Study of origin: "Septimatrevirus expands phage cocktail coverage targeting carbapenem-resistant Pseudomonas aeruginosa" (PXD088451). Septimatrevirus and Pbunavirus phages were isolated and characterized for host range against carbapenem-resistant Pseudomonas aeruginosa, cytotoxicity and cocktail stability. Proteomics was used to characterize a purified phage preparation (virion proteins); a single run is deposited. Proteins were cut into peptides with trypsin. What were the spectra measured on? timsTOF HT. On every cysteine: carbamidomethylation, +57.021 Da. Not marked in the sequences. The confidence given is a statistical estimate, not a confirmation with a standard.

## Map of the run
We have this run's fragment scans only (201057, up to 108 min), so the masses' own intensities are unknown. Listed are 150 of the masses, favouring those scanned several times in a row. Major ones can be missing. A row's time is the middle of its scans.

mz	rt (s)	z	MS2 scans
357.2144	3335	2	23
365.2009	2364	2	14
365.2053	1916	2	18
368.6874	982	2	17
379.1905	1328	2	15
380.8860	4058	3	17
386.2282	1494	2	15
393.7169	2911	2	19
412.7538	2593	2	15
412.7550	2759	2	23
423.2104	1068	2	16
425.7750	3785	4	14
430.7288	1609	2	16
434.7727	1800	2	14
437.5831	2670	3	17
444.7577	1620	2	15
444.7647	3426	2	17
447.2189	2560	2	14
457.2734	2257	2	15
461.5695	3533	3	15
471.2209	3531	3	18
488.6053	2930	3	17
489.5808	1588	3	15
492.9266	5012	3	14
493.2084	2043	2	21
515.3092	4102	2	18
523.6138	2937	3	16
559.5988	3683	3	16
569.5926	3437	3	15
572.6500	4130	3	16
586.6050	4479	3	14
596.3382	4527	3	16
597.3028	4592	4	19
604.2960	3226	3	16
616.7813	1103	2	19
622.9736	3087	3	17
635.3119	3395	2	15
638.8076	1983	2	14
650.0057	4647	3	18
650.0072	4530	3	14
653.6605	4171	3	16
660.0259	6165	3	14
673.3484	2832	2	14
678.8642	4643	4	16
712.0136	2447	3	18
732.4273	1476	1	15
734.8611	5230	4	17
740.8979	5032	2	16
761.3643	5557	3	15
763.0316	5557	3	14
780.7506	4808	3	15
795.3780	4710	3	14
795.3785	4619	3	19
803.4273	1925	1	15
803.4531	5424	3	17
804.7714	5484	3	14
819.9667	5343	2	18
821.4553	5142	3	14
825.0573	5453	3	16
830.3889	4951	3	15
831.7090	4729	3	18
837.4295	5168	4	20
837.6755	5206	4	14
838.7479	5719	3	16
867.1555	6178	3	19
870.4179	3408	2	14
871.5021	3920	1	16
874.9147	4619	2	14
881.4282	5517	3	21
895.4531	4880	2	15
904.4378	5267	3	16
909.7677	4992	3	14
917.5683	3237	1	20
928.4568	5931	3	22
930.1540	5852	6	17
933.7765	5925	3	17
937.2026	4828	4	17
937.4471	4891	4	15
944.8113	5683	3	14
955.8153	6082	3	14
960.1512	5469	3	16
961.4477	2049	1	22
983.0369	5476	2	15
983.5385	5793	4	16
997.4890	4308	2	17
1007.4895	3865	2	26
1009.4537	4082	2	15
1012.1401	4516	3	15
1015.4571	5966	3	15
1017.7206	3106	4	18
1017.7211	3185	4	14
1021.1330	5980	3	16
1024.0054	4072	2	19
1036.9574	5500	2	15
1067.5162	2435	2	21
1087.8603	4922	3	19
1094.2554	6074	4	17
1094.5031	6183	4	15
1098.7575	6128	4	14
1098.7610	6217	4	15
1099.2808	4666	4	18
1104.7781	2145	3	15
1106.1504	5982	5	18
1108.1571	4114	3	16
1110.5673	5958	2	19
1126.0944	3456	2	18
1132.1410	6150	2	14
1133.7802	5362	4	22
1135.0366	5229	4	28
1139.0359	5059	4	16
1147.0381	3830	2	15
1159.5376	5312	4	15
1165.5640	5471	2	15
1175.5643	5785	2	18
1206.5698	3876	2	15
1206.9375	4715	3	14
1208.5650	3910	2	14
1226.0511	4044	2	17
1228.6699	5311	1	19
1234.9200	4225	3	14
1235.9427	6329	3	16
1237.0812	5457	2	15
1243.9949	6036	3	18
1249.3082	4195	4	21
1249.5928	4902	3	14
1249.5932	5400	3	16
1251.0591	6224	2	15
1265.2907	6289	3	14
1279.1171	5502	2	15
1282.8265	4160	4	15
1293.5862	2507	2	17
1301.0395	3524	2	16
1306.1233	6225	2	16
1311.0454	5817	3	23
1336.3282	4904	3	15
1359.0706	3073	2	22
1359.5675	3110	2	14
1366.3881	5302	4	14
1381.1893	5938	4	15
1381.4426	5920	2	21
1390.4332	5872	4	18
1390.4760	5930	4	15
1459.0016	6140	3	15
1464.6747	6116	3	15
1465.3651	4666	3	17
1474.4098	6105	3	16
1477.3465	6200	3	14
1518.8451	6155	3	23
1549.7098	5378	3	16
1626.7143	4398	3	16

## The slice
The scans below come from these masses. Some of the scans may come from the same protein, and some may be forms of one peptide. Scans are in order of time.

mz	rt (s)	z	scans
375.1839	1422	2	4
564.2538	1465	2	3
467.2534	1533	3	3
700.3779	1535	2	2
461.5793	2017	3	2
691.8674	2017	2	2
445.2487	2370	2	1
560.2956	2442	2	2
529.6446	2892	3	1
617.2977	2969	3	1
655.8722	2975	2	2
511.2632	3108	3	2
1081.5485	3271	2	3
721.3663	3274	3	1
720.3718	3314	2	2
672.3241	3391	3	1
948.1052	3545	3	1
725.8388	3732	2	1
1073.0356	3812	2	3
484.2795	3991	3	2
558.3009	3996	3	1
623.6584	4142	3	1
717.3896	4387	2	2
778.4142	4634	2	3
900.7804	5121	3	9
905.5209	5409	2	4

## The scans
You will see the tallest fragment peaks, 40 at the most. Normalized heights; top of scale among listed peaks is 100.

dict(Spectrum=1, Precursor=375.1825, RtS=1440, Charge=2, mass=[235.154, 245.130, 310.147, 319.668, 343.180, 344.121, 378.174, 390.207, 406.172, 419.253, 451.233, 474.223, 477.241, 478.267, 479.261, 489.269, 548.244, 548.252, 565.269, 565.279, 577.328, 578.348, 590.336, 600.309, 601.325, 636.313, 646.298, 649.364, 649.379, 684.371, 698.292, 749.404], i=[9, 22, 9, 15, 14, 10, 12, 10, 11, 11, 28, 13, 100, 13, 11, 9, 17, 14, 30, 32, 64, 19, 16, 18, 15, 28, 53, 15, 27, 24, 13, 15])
Assigned peaks: no assignments
Suggested sequence: no reliable match

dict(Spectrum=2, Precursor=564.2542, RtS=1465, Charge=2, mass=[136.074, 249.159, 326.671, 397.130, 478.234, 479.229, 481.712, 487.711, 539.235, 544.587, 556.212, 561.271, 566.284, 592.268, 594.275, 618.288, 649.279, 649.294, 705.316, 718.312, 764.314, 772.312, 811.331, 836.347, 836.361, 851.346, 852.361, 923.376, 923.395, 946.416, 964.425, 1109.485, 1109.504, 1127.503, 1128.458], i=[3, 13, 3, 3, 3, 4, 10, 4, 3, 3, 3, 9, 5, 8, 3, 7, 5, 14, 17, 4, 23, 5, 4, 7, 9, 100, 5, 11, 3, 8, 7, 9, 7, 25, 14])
Assigned peaks:
- 136.074: immonium Y
- 249.159: a2
- 592.268: y6
- 649.294: y7
- 764.314: y8
- 851.346: y9
- 946.416: y10-H2O
- 964.425: y10
Suggested sequence: YLSN(deam)GDASGSR
Reliability: 99%

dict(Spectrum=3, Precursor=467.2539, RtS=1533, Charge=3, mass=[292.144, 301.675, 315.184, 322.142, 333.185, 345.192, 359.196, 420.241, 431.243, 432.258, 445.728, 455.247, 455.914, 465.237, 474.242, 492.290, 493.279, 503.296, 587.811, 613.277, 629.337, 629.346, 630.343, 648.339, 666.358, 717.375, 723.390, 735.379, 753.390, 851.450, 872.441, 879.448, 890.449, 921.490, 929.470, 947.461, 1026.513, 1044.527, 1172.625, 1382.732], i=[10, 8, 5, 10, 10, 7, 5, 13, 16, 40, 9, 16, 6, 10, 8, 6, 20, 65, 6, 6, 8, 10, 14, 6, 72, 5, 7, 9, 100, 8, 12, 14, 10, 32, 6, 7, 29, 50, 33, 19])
Assigned peaks:
- 292.144: PGH internal
- 315.184: y3-H2O
- 322.142: SYA internal
- 333.185: y3
- 432.258: y4
- 445.728: y8++
- 465.237: y9-H2O++
- 474.242: y9++
- 492.290: b5-H2O
- 493.279: b5-NH3
- 503.296: y5
- 613.277: PGHSYA internal
- 629.346: b6-H2O
- 630.343: b6-NH3
- 648.339: y6-H2O
- 666.358: y6
- 717.375: b7-NH3
- 735.379: y7-H2O
- 753.390: y7
- 872.441: y8-H2O
- 879.448: b8-H2O
- 890.449: y8
- 929.470: y9-H2O
- 947.461: y9
- 1026.513: y10-H2O
- 1044.527: y10
- 1172.625: y11
Suggested sequence: QVKPGHSYAVSAR
Reliability: 99%

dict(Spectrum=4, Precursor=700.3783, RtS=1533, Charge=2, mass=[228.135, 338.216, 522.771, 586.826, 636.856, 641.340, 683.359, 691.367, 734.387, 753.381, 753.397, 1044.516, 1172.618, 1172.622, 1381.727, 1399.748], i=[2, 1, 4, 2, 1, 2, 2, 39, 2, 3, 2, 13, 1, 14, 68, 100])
The same neutral mass as scan 3, at another charge and at about the same time. Recurring here: scan 3's y7, y10 and y11.
Assigned peaks:
- 228.135: b2
- 338.216: b3-H2O
- 522.771: y10++
- 691.367: precursor-H2O++
- 734.387: b7
- 753.397: y7
- 1044.516: y10
- 1172.618: y11
- 1399.748: precursor
Suggested sequence: QVKPGHSYAVSAR
Reliability: 90%

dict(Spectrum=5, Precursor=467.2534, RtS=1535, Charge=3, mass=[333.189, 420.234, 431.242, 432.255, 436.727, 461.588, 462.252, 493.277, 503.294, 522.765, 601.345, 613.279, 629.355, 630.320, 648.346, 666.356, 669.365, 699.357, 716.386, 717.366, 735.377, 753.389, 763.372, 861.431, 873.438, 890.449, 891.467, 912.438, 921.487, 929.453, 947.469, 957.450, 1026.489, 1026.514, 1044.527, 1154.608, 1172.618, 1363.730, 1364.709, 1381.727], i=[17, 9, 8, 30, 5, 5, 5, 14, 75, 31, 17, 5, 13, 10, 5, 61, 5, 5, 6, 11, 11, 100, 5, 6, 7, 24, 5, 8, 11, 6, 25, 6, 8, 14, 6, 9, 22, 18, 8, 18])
The same precursor as scan 3 and at about the same time. Recurring here: scan 3's y4, y5, y6, y7, y8, y9, y10 and y11.
Assigned peaks:
- 333.189: y3
- 420.234: KPGH internal
- 432.255: y4
- 436.727: y8-H2O++
- 493.277: b5-NH3
- 503.294: y5
- 522.765: y10++
- 629.355: b6-H2O
- 648.346: y6-H2O
- 666.356: y6
- 716.386: b7-H2O
- 717.366: b7-NH3
- 735.377: y7-H2O
- 753.389: y7
- 890.449: y8
- 929.453: y9-H2O
- 947.469: y9
- 1026.514: y10-H2O
- 1044.527: y10
- 1172.618: y11
Suggested sequence: QVKPGHSYAVSAR
Reliability: 99%

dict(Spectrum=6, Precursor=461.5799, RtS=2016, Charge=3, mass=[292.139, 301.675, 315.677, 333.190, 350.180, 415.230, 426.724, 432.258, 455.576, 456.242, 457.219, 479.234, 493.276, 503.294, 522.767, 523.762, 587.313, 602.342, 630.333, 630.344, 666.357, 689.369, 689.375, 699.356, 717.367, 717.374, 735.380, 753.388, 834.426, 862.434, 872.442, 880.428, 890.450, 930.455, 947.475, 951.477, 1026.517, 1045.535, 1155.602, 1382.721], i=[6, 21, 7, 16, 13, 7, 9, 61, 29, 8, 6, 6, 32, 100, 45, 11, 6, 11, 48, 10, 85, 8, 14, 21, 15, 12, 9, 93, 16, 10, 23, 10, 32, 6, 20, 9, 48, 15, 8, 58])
Relative to scan 5, the neutral mass is about 17.02 Da lighter. Shared peaks include that scan's y3, y4, y5, y6, y7, y8, y9 and y10++.
Assigned peaks:
- 292.139: PGH internal
- 315.677: b6++
- 333.190: y3
- 350.180: b7-H2O++
- 415.230: y4-NH3
- 432.258: y4
- 455.576: precursor-H2O+++
- 493.276: b5
- 503.294: y5
- 522.767: y10++
- 602.342: a6
- 630.333: b6
- 666.357: y6
- 689.375: a7
- 699.356: b7-H2O
- 717.367: b7
- 735.380: y7-H2O
- 753.388: y7
- 862.434: b8-H2O
- 872.442: y8-H2O
- 880.428: b8
- 890.450: y8
- 930.455: y9-NH3
- 947.475: y9
- 951.477: b9
- 1026.517: y10-H2O
- 1155.602: y11-NH3
- 1382.721: precursor
Suggested sequence: (pyro)-QVKPGHSYAVSAR
Reliability: 99%

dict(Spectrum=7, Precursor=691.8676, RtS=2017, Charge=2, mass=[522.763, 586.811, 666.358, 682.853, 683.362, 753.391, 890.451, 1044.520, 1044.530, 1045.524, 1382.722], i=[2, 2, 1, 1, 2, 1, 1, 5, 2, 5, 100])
Same neutral mass as scan 6, in a different charge state and at about the same time. The peaks in common include that scan's y6, y7, y8 and y10++.
Assigned peaks:
- 522.763: y10++
- 586.811: y11++
- 666.358: y6
- 682.853: precursor-H2O++
- 753.391: y7
- 890.451: y8
- 1044.520: y10
- 1045.524: y10 13C
- 1382.722: precursor
Suggested sequence: (pyro)-QVKPGHSYAVSAR
Reliability: 90%

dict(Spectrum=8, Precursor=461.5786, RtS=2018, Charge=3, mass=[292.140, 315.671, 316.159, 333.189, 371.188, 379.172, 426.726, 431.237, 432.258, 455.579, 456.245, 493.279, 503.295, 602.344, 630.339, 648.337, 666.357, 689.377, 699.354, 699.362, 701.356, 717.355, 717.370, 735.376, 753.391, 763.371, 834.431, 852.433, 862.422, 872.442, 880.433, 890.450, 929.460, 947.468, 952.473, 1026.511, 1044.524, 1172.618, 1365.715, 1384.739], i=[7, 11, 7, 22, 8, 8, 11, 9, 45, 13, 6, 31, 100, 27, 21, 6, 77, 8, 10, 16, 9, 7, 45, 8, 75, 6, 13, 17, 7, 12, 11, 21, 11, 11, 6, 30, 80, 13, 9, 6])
Same precursor as scan 6 and at about the same time. Shared peaks include scan 6's b8, y3, y4, y5, y6, y7, y8 and y9.
Assigned peaks:
- 292.140: PGH internal
- 315.671: b6++
- 316.159: y3-NH3
- 333.189: y3
- 379.172: PGHS internal
- 432.258: y4
- 455.579: precursor-H2O+++
- 493.279: b5
- 503.295: y5
- 602.344: a6
- 630.339: b6
- 666.357: y6
- 689.377: a7
- 699.354: b7-H2O
- 717.370: b7
- 735.376: y7-H2O
- 753.391: y7
- 852.433: a8
- 862.422: b8-H2O
- 872.442: y8-H2O
- 880.433: b8
- 890.450: y8
- 929.460: y9-H2O
- 947.468: y9
- 1026.511: y10-H2O
- 1044.524: y10
- 1172.618: y11
Suggested sequence: (pyro)-QVKPGHSYAVSAR
Reliability: 99%

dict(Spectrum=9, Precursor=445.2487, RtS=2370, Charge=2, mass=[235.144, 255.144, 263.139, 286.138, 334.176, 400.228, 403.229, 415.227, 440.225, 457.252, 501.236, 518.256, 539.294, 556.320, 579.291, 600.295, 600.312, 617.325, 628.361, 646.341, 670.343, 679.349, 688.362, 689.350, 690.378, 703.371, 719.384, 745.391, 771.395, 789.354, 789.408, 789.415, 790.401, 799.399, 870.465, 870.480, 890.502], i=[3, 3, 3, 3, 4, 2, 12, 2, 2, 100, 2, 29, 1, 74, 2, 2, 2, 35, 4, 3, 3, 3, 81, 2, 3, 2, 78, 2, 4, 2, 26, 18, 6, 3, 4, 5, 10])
Assigned peaks:
- 235.144: YV-CO internal
- 255.144: y2-NH3
- 263.139: YV internal
- 334.176: b3
- 400.228: y3
- 440.225: y4-NH3
- 457.252: y4
- 539.294: y5-NH3
- 556.320: y5
- 600.312: b6-H2O
- 719.384: y6
Suggested sequence: GLYVGQPR
Reliability: 45%
Next best: GIYVGQPR (45%)

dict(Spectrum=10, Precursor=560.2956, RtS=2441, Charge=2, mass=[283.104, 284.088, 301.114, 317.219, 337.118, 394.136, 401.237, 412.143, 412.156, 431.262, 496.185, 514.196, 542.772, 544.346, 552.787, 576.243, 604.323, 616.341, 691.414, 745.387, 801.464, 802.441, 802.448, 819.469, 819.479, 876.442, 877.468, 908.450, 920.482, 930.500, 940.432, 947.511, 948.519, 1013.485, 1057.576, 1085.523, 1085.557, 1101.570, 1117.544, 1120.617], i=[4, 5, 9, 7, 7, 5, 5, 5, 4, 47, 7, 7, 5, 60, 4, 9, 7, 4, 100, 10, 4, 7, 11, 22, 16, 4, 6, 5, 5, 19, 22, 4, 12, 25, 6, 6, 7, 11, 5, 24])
Assigned peaks: no assignments
Suggested sequence: no peptide assigned

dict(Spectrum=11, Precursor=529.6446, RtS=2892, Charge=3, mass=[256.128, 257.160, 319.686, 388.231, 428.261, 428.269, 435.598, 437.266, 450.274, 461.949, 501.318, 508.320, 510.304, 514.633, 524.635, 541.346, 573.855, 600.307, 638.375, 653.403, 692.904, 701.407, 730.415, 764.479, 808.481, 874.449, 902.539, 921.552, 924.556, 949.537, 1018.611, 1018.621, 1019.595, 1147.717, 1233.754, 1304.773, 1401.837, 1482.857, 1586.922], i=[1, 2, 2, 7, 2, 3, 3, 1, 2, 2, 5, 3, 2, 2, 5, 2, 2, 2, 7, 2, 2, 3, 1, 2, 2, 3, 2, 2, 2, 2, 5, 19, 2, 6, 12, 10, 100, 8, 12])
Assigned peaks:
- 256.128: PAS internal
- 257.160: y2-NH3
- 319.686: y6++
- 388.231: y4
- 435.598: y13+++
- 501.318: y5
- 573.855: y11++
- 638.375: y6
- 692.904: y14-NH3++
- 701.407: y14++
- 808.481: y8
- 921.552: y9
- 949.537: b10
- 1018.611: y10
- 1233.754: y12
- 1304.773: y13
- 1401.837: y14
Suggested sequence: NAPASKPLGIHIGGVR
Reliability: 99%

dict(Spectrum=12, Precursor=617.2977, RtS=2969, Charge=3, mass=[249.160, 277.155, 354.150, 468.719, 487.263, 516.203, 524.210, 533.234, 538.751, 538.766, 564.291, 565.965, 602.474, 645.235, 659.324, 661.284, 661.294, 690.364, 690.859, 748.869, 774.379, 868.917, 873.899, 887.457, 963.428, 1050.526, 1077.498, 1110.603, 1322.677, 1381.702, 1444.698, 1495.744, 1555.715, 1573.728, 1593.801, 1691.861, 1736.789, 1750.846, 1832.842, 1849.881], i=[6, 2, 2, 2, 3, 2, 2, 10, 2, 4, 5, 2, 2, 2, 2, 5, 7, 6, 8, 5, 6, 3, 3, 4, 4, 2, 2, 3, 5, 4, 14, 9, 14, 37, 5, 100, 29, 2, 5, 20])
Assigned peaks:
- 249.160: a2
- 277.155: b2
- 516.203: y4-NH3
- 533.234: y4
- 538.751: b9++
- 659.324: b11++
- 661.294: y5
- 774.379: y6
- 887.457: y7
- 963.428: b8
- 1050.526: y8
- 1444.698: y12
- 1555.715: y13-H2O
- 1573.728: y13
- 1736.789: y14
- 1849.881: precursor
Suggested sequence: LYEGEHAYILQNEDR
Reliability: 99%

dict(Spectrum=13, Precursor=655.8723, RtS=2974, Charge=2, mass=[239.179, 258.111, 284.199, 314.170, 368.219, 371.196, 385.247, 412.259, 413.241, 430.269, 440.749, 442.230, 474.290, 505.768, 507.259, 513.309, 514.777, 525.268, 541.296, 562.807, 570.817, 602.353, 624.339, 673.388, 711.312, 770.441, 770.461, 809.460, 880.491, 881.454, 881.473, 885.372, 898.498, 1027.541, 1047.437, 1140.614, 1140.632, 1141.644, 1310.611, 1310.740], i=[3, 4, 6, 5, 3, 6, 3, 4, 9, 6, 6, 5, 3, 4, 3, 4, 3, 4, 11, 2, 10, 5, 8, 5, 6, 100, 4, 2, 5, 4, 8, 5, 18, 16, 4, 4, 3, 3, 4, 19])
Assigned peaks:
- 258.111: EQ internal
- 284.199: b3
- 314.170: ALE internal
- 371.196: LEQ internal
- 385.247: a4
- 413.241: b4
- 440.749: y8-H2O++
- 442.230: ALEQ internal
- 474.290: y4
- 505.768: y9-NH3++
- 525.268: PAQVE internal
- 541.296: b5
- 570.817: y10++
- 602.353: y5
- 624.339: PAQVEV internal
- 673.388: y6
- 770.441: y7
- 880.491: y8-H2O
- 881.473: y8-NH3
- 898.498: y8
- 1027.541: y9
- 1140.632: y10
- 1141.644: y10 13C
- 1310.740: precursor
Suggested sequence: VALEQPAQVEVK
Reliability: 99%

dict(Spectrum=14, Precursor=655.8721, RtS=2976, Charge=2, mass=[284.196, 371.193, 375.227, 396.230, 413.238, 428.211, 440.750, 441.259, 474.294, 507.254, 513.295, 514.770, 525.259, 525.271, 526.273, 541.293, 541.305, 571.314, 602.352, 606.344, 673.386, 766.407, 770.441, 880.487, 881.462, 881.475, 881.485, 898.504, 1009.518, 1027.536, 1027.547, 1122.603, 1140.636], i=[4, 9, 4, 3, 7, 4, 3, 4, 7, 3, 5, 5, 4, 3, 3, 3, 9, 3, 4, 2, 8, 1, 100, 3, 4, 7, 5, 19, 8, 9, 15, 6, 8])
The same precursor as scan 13 and at about the same time. Shared peaks include that scan's b5, y4, y5, y6, y7, y8, y9 and y10.
Assigned peaks:
- 284.196: b3
- 371.193: LEQ internal
- 375.227: y3
- 413.238: b4
- 440.750: y8-H2O++
- 474.294: y4
- 525.271: PAQVE internal
- 541.293: b5
- 602.352: y5
- 606.344: y11++
- 673.386: y6
- 770.441: y7
- 880.487: y8-H2O
- 881.475: y8-NH3
- 898.504: y8
- 1009.518: y9-H2O
- 1027.547: y9
- 1122.603: y10-H2O
- 1140.636: y10
Suggested sequence: VALEQPAQVEVK
Reliability: 99%

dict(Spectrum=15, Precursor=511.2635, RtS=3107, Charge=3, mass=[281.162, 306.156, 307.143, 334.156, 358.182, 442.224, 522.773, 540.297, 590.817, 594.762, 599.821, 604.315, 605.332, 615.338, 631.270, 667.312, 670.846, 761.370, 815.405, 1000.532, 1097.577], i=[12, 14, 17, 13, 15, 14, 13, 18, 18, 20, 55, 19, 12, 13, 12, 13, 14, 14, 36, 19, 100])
Assigned peaks:
- 306.156: a2
- 307.143: y2
- 334.156: b2
- 540.297: y10-H2O++
- 590.817: y11-H2O++
- 599.821: y11++
- 604.315: y5
- 815.405: y7
- 1000.532: y9
- 1097.577: y10
Suggested sequence: FWTPGKPNPSICK
Reliability: 99%

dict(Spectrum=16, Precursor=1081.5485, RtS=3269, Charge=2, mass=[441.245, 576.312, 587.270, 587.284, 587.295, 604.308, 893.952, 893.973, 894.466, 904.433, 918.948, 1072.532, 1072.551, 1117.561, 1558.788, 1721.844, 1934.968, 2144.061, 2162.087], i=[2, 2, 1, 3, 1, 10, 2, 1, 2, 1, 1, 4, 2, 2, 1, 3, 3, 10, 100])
Assigned peaks:
- 441.245: b4
- 576.312: a5
- 587.284: b5-NH3
- 604.308: b5
- 1072.532: precursor-H2O++
- 1117.561: y11
- 1558.788: y16
- 1721.844: y17
- 1934.968: y19
- 2162.087: precursor
Suggested sequence: QVVNYPASSVNVAADQATTAR
Reliability: 90%

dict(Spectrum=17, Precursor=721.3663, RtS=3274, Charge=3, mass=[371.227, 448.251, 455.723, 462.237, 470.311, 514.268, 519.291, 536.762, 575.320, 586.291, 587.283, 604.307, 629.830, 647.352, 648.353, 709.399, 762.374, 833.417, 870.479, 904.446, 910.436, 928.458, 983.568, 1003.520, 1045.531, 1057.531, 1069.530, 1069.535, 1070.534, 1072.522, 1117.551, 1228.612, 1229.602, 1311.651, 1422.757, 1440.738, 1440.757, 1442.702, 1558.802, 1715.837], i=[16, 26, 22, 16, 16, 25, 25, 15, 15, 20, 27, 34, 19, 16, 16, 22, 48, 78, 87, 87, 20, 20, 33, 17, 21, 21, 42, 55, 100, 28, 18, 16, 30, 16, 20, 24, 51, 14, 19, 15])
The same neutral mass as scan 16, at another charge and at about the same time. Shared peaks include that scan's b5, y11 and y16.
Assigned peaks:
- 448.251: y4
- 519.291: y5
- 586.291: b5-H2O
- 587.283: b5-NH3
- 604.307: b5
- 647.352: y6
- 762.374: y7
- 833.417: y8
- 904.446: y9
- 928.458: b9-H2O
- 1003.520: y10
- 1045.531: b10
- 1117.551: y11
- 1311.651: b13-H2O
- 1558.802: y16
Suggested sequence: QVVNYPASSVNVAADQATTAR
Reliability: 90%

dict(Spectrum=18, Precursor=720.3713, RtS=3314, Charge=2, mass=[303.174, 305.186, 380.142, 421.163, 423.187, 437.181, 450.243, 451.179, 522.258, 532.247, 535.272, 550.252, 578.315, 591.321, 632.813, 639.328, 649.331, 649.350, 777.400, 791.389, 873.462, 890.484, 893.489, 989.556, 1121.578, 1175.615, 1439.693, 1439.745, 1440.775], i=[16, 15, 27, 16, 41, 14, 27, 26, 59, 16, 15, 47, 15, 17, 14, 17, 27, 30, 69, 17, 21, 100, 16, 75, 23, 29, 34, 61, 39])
Assigned peaks:
- 303.174: y2
- 380.142: b3
- 423.187: a4
- 450.243: y3
- 451.179: b4
- 522.258: a5
- 532.247: b5-H2O
- 550.252: b5
- 578.315: y4
- 649.350: y5
- 777.400: y6
- 791.389: b7
- 873.462: y7-NH3
- 890.484: y7
- 989.556: y8
- 1175.615: y10
Suggested sequence: YTDAVIQAQFQR
Reliability: 99%

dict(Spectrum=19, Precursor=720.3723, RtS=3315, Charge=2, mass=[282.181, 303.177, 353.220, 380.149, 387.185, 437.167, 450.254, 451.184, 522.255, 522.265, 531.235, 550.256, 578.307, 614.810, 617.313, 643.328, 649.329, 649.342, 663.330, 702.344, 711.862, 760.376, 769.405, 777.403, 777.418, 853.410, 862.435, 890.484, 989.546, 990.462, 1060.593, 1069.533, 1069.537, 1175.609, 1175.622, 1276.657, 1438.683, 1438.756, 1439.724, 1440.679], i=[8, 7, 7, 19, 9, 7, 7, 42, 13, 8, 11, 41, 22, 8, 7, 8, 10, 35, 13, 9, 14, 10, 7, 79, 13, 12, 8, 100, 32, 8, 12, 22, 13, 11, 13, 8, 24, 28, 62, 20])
Same precursor as scan 18 and at about the same time. The peaks in common include scan 18's y2, y3, y4, y5, y6, y7, y8 and y10.
Assigned peaks:
- 303.177: y2
- 380.149: b3
- 450.254: y3
- 451.184: b4
- 522.255: a5
- 550.256: b5
- 578.307: y4
- 649.342: y5
- 663.330: b6
- 711.862: precursor-NH3++
- 760.376: y6-NH3
- 777.403: y6
- 862.435: b8
- 890.484: y7
- 989.546: y8
- 1060.593: y9
- 1175.622: y10
- 1276.657: y11
- 1439.724: precursor
Suggested sequence: YTDAVIQAQFQR
Reliability: 99%

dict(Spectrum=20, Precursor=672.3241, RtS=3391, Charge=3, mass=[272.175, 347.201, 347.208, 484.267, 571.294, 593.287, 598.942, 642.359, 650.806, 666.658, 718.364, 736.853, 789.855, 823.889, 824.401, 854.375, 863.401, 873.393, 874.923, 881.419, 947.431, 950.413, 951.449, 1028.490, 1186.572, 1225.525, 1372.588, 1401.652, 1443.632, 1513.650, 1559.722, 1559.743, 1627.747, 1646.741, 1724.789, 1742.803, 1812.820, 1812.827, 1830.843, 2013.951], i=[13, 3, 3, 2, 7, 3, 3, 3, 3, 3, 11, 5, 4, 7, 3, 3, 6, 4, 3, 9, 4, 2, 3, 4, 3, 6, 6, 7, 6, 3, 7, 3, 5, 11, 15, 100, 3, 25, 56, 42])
Assigned peaks:
- 347.201: y3
- 484.267: y4
- 571.294: y5
- 650.806: y11++
- 666.658: precursor-NH3+++
- 718.364: y6
- 736.853: y13++
- 823.889: y15++
- 863.401: y7-H2O
- 881.419: y7
- 951.449: y18++
- 1028.490: y8
- 1186.572: y10
- 1401.652: y12
- 1559.722: y14
- 1646.741: y15
- 1812.827: y17-H2O
- 1830.843: y17
Suggested sequence: LASPSSATNSAFYFSHATR
Reliability: 99%
Likely co-fragmented peptide: HQGIETSGHYDFAALDPR/3 at m/z 671.99, with y6 642.359, b9 947.431, b11 1225.525, b12 1372.588, b13 1443.632, b15 1627.747

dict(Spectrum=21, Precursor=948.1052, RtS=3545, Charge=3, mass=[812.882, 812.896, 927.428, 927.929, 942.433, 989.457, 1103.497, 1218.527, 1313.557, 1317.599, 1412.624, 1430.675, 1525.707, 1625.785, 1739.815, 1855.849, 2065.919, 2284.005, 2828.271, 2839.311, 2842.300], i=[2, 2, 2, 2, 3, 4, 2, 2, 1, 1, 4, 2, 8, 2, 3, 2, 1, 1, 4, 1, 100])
Assigned peaks:
- 812.896: b15++
- 927.428: b17++
- 927.929: b17++ 13C
- 942.433: precursor-NH3+++
- 989.457: y9
- 1103.497: y10
- 1218.527: y11
- 1313.557: b12
- 1317.599: y12
- 1412.624: b13
- 1430.675: y13
- 1525.707: b14
- 1739.815: b16
- 2065.919: b19
- 2842.300: precursor
Suggested sequence: LGCGQGICHACVVIVDNPDGTSEEVR
Reliability: 90%

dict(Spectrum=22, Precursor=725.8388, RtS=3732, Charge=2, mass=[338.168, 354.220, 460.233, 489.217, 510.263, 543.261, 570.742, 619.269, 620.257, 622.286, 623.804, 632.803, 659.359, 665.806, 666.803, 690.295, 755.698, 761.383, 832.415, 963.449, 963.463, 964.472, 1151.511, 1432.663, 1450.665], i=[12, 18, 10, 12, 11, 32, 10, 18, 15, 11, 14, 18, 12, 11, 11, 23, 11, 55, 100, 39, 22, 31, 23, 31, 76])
Assigned peaks:
- 619.269: b6
- 623.804: y12-H2O++
- 632.803: y12++
- 690.295: b7
- 761.383: y7
- 832.415: y8
- 963.463: y9
- 1151.511: y11
- 1450.665: precursor
Suggested sequence: GELGMMAGTLEEGR
Reliability: 40%

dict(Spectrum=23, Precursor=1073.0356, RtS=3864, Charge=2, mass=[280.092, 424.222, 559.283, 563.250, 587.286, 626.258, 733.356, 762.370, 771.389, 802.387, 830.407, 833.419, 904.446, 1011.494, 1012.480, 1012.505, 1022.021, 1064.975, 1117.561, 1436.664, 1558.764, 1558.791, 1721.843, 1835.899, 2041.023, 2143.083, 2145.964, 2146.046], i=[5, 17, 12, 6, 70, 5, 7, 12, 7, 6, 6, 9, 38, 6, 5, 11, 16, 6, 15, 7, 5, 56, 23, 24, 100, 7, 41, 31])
Against scan 17, the neutral mass is about 17.02 Da lighter. Shared peaks include that scan's y7, y8, y9, y11 and y16. Moved by the same mass: scan 17's b5 to 587.286.
Assigned peaks:
- 424.222: b4
- 559.283: y11++
- 587.286: b5
- 762.370: y7
- 771.389: y16-NH3++
- 833.419: y8
- 904.446: y9
- 1011.494: b10-NH3
- 1117.561: y11
- 1558.791: y16
- 1721.843: y17
- 1835.899: y18
Suggested sequence: (pyro)-QVVNYPASSVNVAADQATTAR
Reliability: 90%

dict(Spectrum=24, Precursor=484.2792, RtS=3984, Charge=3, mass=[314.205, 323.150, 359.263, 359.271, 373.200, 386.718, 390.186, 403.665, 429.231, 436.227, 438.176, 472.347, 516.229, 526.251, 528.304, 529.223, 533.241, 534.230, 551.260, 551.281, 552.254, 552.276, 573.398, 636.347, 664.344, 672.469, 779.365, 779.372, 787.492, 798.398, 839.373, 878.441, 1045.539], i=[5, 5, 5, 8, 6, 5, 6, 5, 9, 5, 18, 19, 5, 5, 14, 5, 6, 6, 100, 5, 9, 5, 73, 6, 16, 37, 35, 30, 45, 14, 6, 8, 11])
Assigned peaks:
- 314.205: VTL internal
- 359.263: y3
- 390.186: b7++
- 429.231: LDVT internal
- 436.227: b4
- 438.176: HGQD internal
- 472.347: y4
- 533.241: b5-H2O
- 534.230: b5-NH3
- 551.260: b5
- 573.398: y5
- 636.347: a6
- 664.344: b6
- 672.469: y6
- 779.365: b7
- 787.492: y7
- 878.441: b8
Suggested sequence: LHGQDLDVTLVIK
Reliability: 99%

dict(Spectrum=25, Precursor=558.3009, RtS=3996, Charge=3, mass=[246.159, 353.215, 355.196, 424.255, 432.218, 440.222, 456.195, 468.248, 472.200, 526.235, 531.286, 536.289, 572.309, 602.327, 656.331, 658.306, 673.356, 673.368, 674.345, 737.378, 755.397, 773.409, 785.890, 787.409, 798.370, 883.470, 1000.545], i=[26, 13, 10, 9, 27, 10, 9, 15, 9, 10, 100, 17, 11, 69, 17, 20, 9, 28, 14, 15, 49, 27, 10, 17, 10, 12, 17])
Assigned peaks:
- 246.159: y2
- 432.218: y4
- 468.248: b5-H2O
- 531.286: y5
- 602.327: y6
- 656.331: b7-H2O
- 673.368: y7
- 674.345: b7
- 755.397: b8-H2O
- 773.409: b8
- 787.409: y8
- 883.470: y9-NH3
- 1000.545: b10
Suggested sequence: LAAETTSVLNAAVADAR
Reliability: 99%

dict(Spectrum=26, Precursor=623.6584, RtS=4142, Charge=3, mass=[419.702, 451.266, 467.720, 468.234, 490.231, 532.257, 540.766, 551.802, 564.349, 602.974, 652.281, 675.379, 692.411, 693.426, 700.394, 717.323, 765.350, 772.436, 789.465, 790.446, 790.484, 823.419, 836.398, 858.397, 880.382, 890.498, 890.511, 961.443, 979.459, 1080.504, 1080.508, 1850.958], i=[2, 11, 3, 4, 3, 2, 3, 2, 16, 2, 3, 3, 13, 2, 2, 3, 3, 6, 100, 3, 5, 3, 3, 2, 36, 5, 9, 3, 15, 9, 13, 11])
Assigned peaks:
- 451.266: y3
- 490.231: b8++
- 564.349: y4
- 652.281: b5
- 675.379: y5-NH3
- 692.411: y5
- 765.350: b6
- 772.436: y6-NH3
- 789.465: y6
- 880.382: b7
- 890.511: y7
- 961.443: b8-H2O
- 979.459: b8
- 1080.504: b9
Suggested sequence: YSHTYLDVTPQIIYR
Reliability: 99%

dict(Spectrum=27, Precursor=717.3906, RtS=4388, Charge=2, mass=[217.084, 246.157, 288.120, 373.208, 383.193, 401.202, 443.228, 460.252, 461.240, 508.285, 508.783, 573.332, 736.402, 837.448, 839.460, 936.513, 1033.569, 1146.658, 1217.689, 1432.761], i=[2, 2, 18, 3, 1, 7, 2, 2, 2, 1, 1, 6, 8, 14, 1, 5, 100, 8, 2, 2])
Assigned peaks:
- 217.084: b2
- 246.157: y2
- 288.120: b3
- 373.208: a4
- 383.193: b4-H2O
- 401.202: b4
- 443.228: y4-NH3
- 460.252: y4
- 461.240: PVTY internal
- 508.285: y9-H2O++
- 508.783: y9-NH3++
- 573.332: y5
- 736.402: y6
- 837.448: y7
- 936.513: y8
- 1033.569: y9
- 1146.658: y10
- 1217.689: y11
Suggested sequence: SEALPVTYIVDAR
Reliability: 99%

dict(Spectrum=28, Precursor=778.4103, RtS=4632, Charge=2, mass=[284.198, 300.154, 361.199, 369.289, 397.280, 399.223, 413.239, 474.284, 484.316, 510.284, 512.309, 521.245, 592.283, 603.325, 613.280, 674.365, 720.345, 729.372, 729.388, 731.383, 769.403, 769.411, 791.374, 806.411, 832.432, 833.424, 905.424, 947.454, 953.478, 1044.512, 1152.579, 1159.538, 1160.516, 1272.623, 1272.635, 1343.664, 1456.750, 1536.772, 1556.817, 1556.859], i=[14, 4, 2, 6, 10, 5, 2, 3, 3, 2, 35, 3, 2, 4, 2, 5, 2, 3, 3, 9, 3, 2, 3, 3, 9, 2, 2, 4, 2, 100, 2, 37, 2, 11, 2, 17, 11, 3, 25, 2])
Assigned peaks:
- 284.198: b3
- 300.154: ALD internal
- 361.199: y2
- 369.289: a4
- 397.280: b4
- 413.239: LALD internal
- 474.284: y3
- 484.316: a5
- 512.309: b5
- 603.325: y4
- 674.365: y5
- 731.383: y6
- 769.403: precursor-H2O++
- 832.432: y7
- 947.454: y8
- 1044.512: y9
- 1159.538: y10
- 1272.623: y11
- 1343.664: y12
- 1456.750: y13
Suggested sequence: VLALDPDTGAEIWR
Reliability: 99%

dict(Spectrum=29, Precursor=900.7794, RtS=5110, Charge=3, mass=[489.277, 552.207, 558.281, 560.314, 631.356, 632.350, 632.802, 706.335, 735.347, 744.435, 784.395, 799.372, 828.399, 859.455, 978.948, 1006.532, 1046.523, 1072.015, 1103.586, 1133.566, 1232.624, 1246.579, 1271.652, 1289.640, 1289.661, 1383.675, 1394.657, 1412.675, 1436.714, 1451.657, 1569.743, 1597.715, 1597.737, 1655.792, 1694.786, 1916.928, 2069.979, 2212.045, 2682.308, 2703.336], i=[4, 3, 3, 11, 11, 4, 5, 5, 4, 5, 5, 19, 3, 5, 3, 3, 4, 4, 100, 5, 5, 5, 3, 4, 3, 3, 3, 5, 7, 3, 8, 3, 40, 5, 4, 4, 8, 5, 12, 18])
Assigned peaks: no assignments
Suggested sequence: not identified

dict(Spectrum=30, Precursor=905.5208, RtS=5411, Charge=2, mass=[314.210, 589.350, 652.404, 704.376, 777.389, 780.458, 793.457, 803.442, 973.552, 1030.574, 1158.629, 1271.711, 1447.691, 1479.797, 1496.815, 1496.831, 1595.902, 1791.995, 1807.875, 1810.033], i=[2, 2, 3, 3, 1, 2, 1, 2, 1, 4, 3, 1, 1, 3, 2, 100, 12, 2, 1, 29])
Assigned peaks:
- 652.404: b6
- 1158.629: y10
- 1271.711: y11
- 1479.797: b14
- 1810.033: precursor
Suggested sequence: VRSVPISEQLAADIRR
Reliability: 60%

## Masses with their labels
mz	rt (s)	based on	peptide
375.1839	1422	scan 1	unlabelled
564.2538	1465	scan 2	YLSN(deam)GDASGSR
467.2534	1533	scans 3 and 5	QVKPGHSYAVSAR
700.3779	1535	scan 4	QVKPGHSYAVSAR
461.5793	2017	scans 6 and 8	(pyro)-QVKPGHSYAVSAR
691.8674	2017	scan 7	(pyro)-QVKPGHSYAVSAR
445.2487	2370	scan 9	GLYVGQPR (I or L uncertain)
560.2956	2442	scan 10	unlabelled
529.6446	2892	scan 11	NAPASKPLGIHIGGVR
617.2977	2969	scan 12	LYEGEHAYILQNEDR
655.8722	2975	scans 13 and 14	VALEQPAQVEVK
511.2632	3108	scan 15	FWTPGKPNPSICK
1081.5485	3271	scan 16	QVVNYPASSVNVAADQATTAR
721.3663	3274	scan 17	QVVNYPASSVNVAADQATTAR
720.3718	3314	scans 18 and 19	YTDAVIQAQFQR
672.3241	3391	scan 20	LASPSSATNSAFYFSHATR
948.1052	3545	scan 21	LGCGQGICHACVVIVDNPDGTSEEVR
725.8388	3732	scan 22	GELGMMAGTLEEGR (only a guess)
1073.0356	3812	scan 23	(pyro)-QVVNYPASSVNVAADQATTAR
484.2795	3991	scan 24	LHGQDLDVTLVIK
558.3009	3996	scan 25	LAAETTSVLNAAVADAR
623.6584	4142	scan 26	YSHTYLDVTPQIIYR
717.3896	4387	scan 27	SEALPVTYIVDAR
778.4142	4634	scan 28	VLALDPDTGAEIWR
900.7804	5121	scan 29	unlabelled
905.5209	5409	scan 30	VRSVPISEQLAADIRR (uncertain)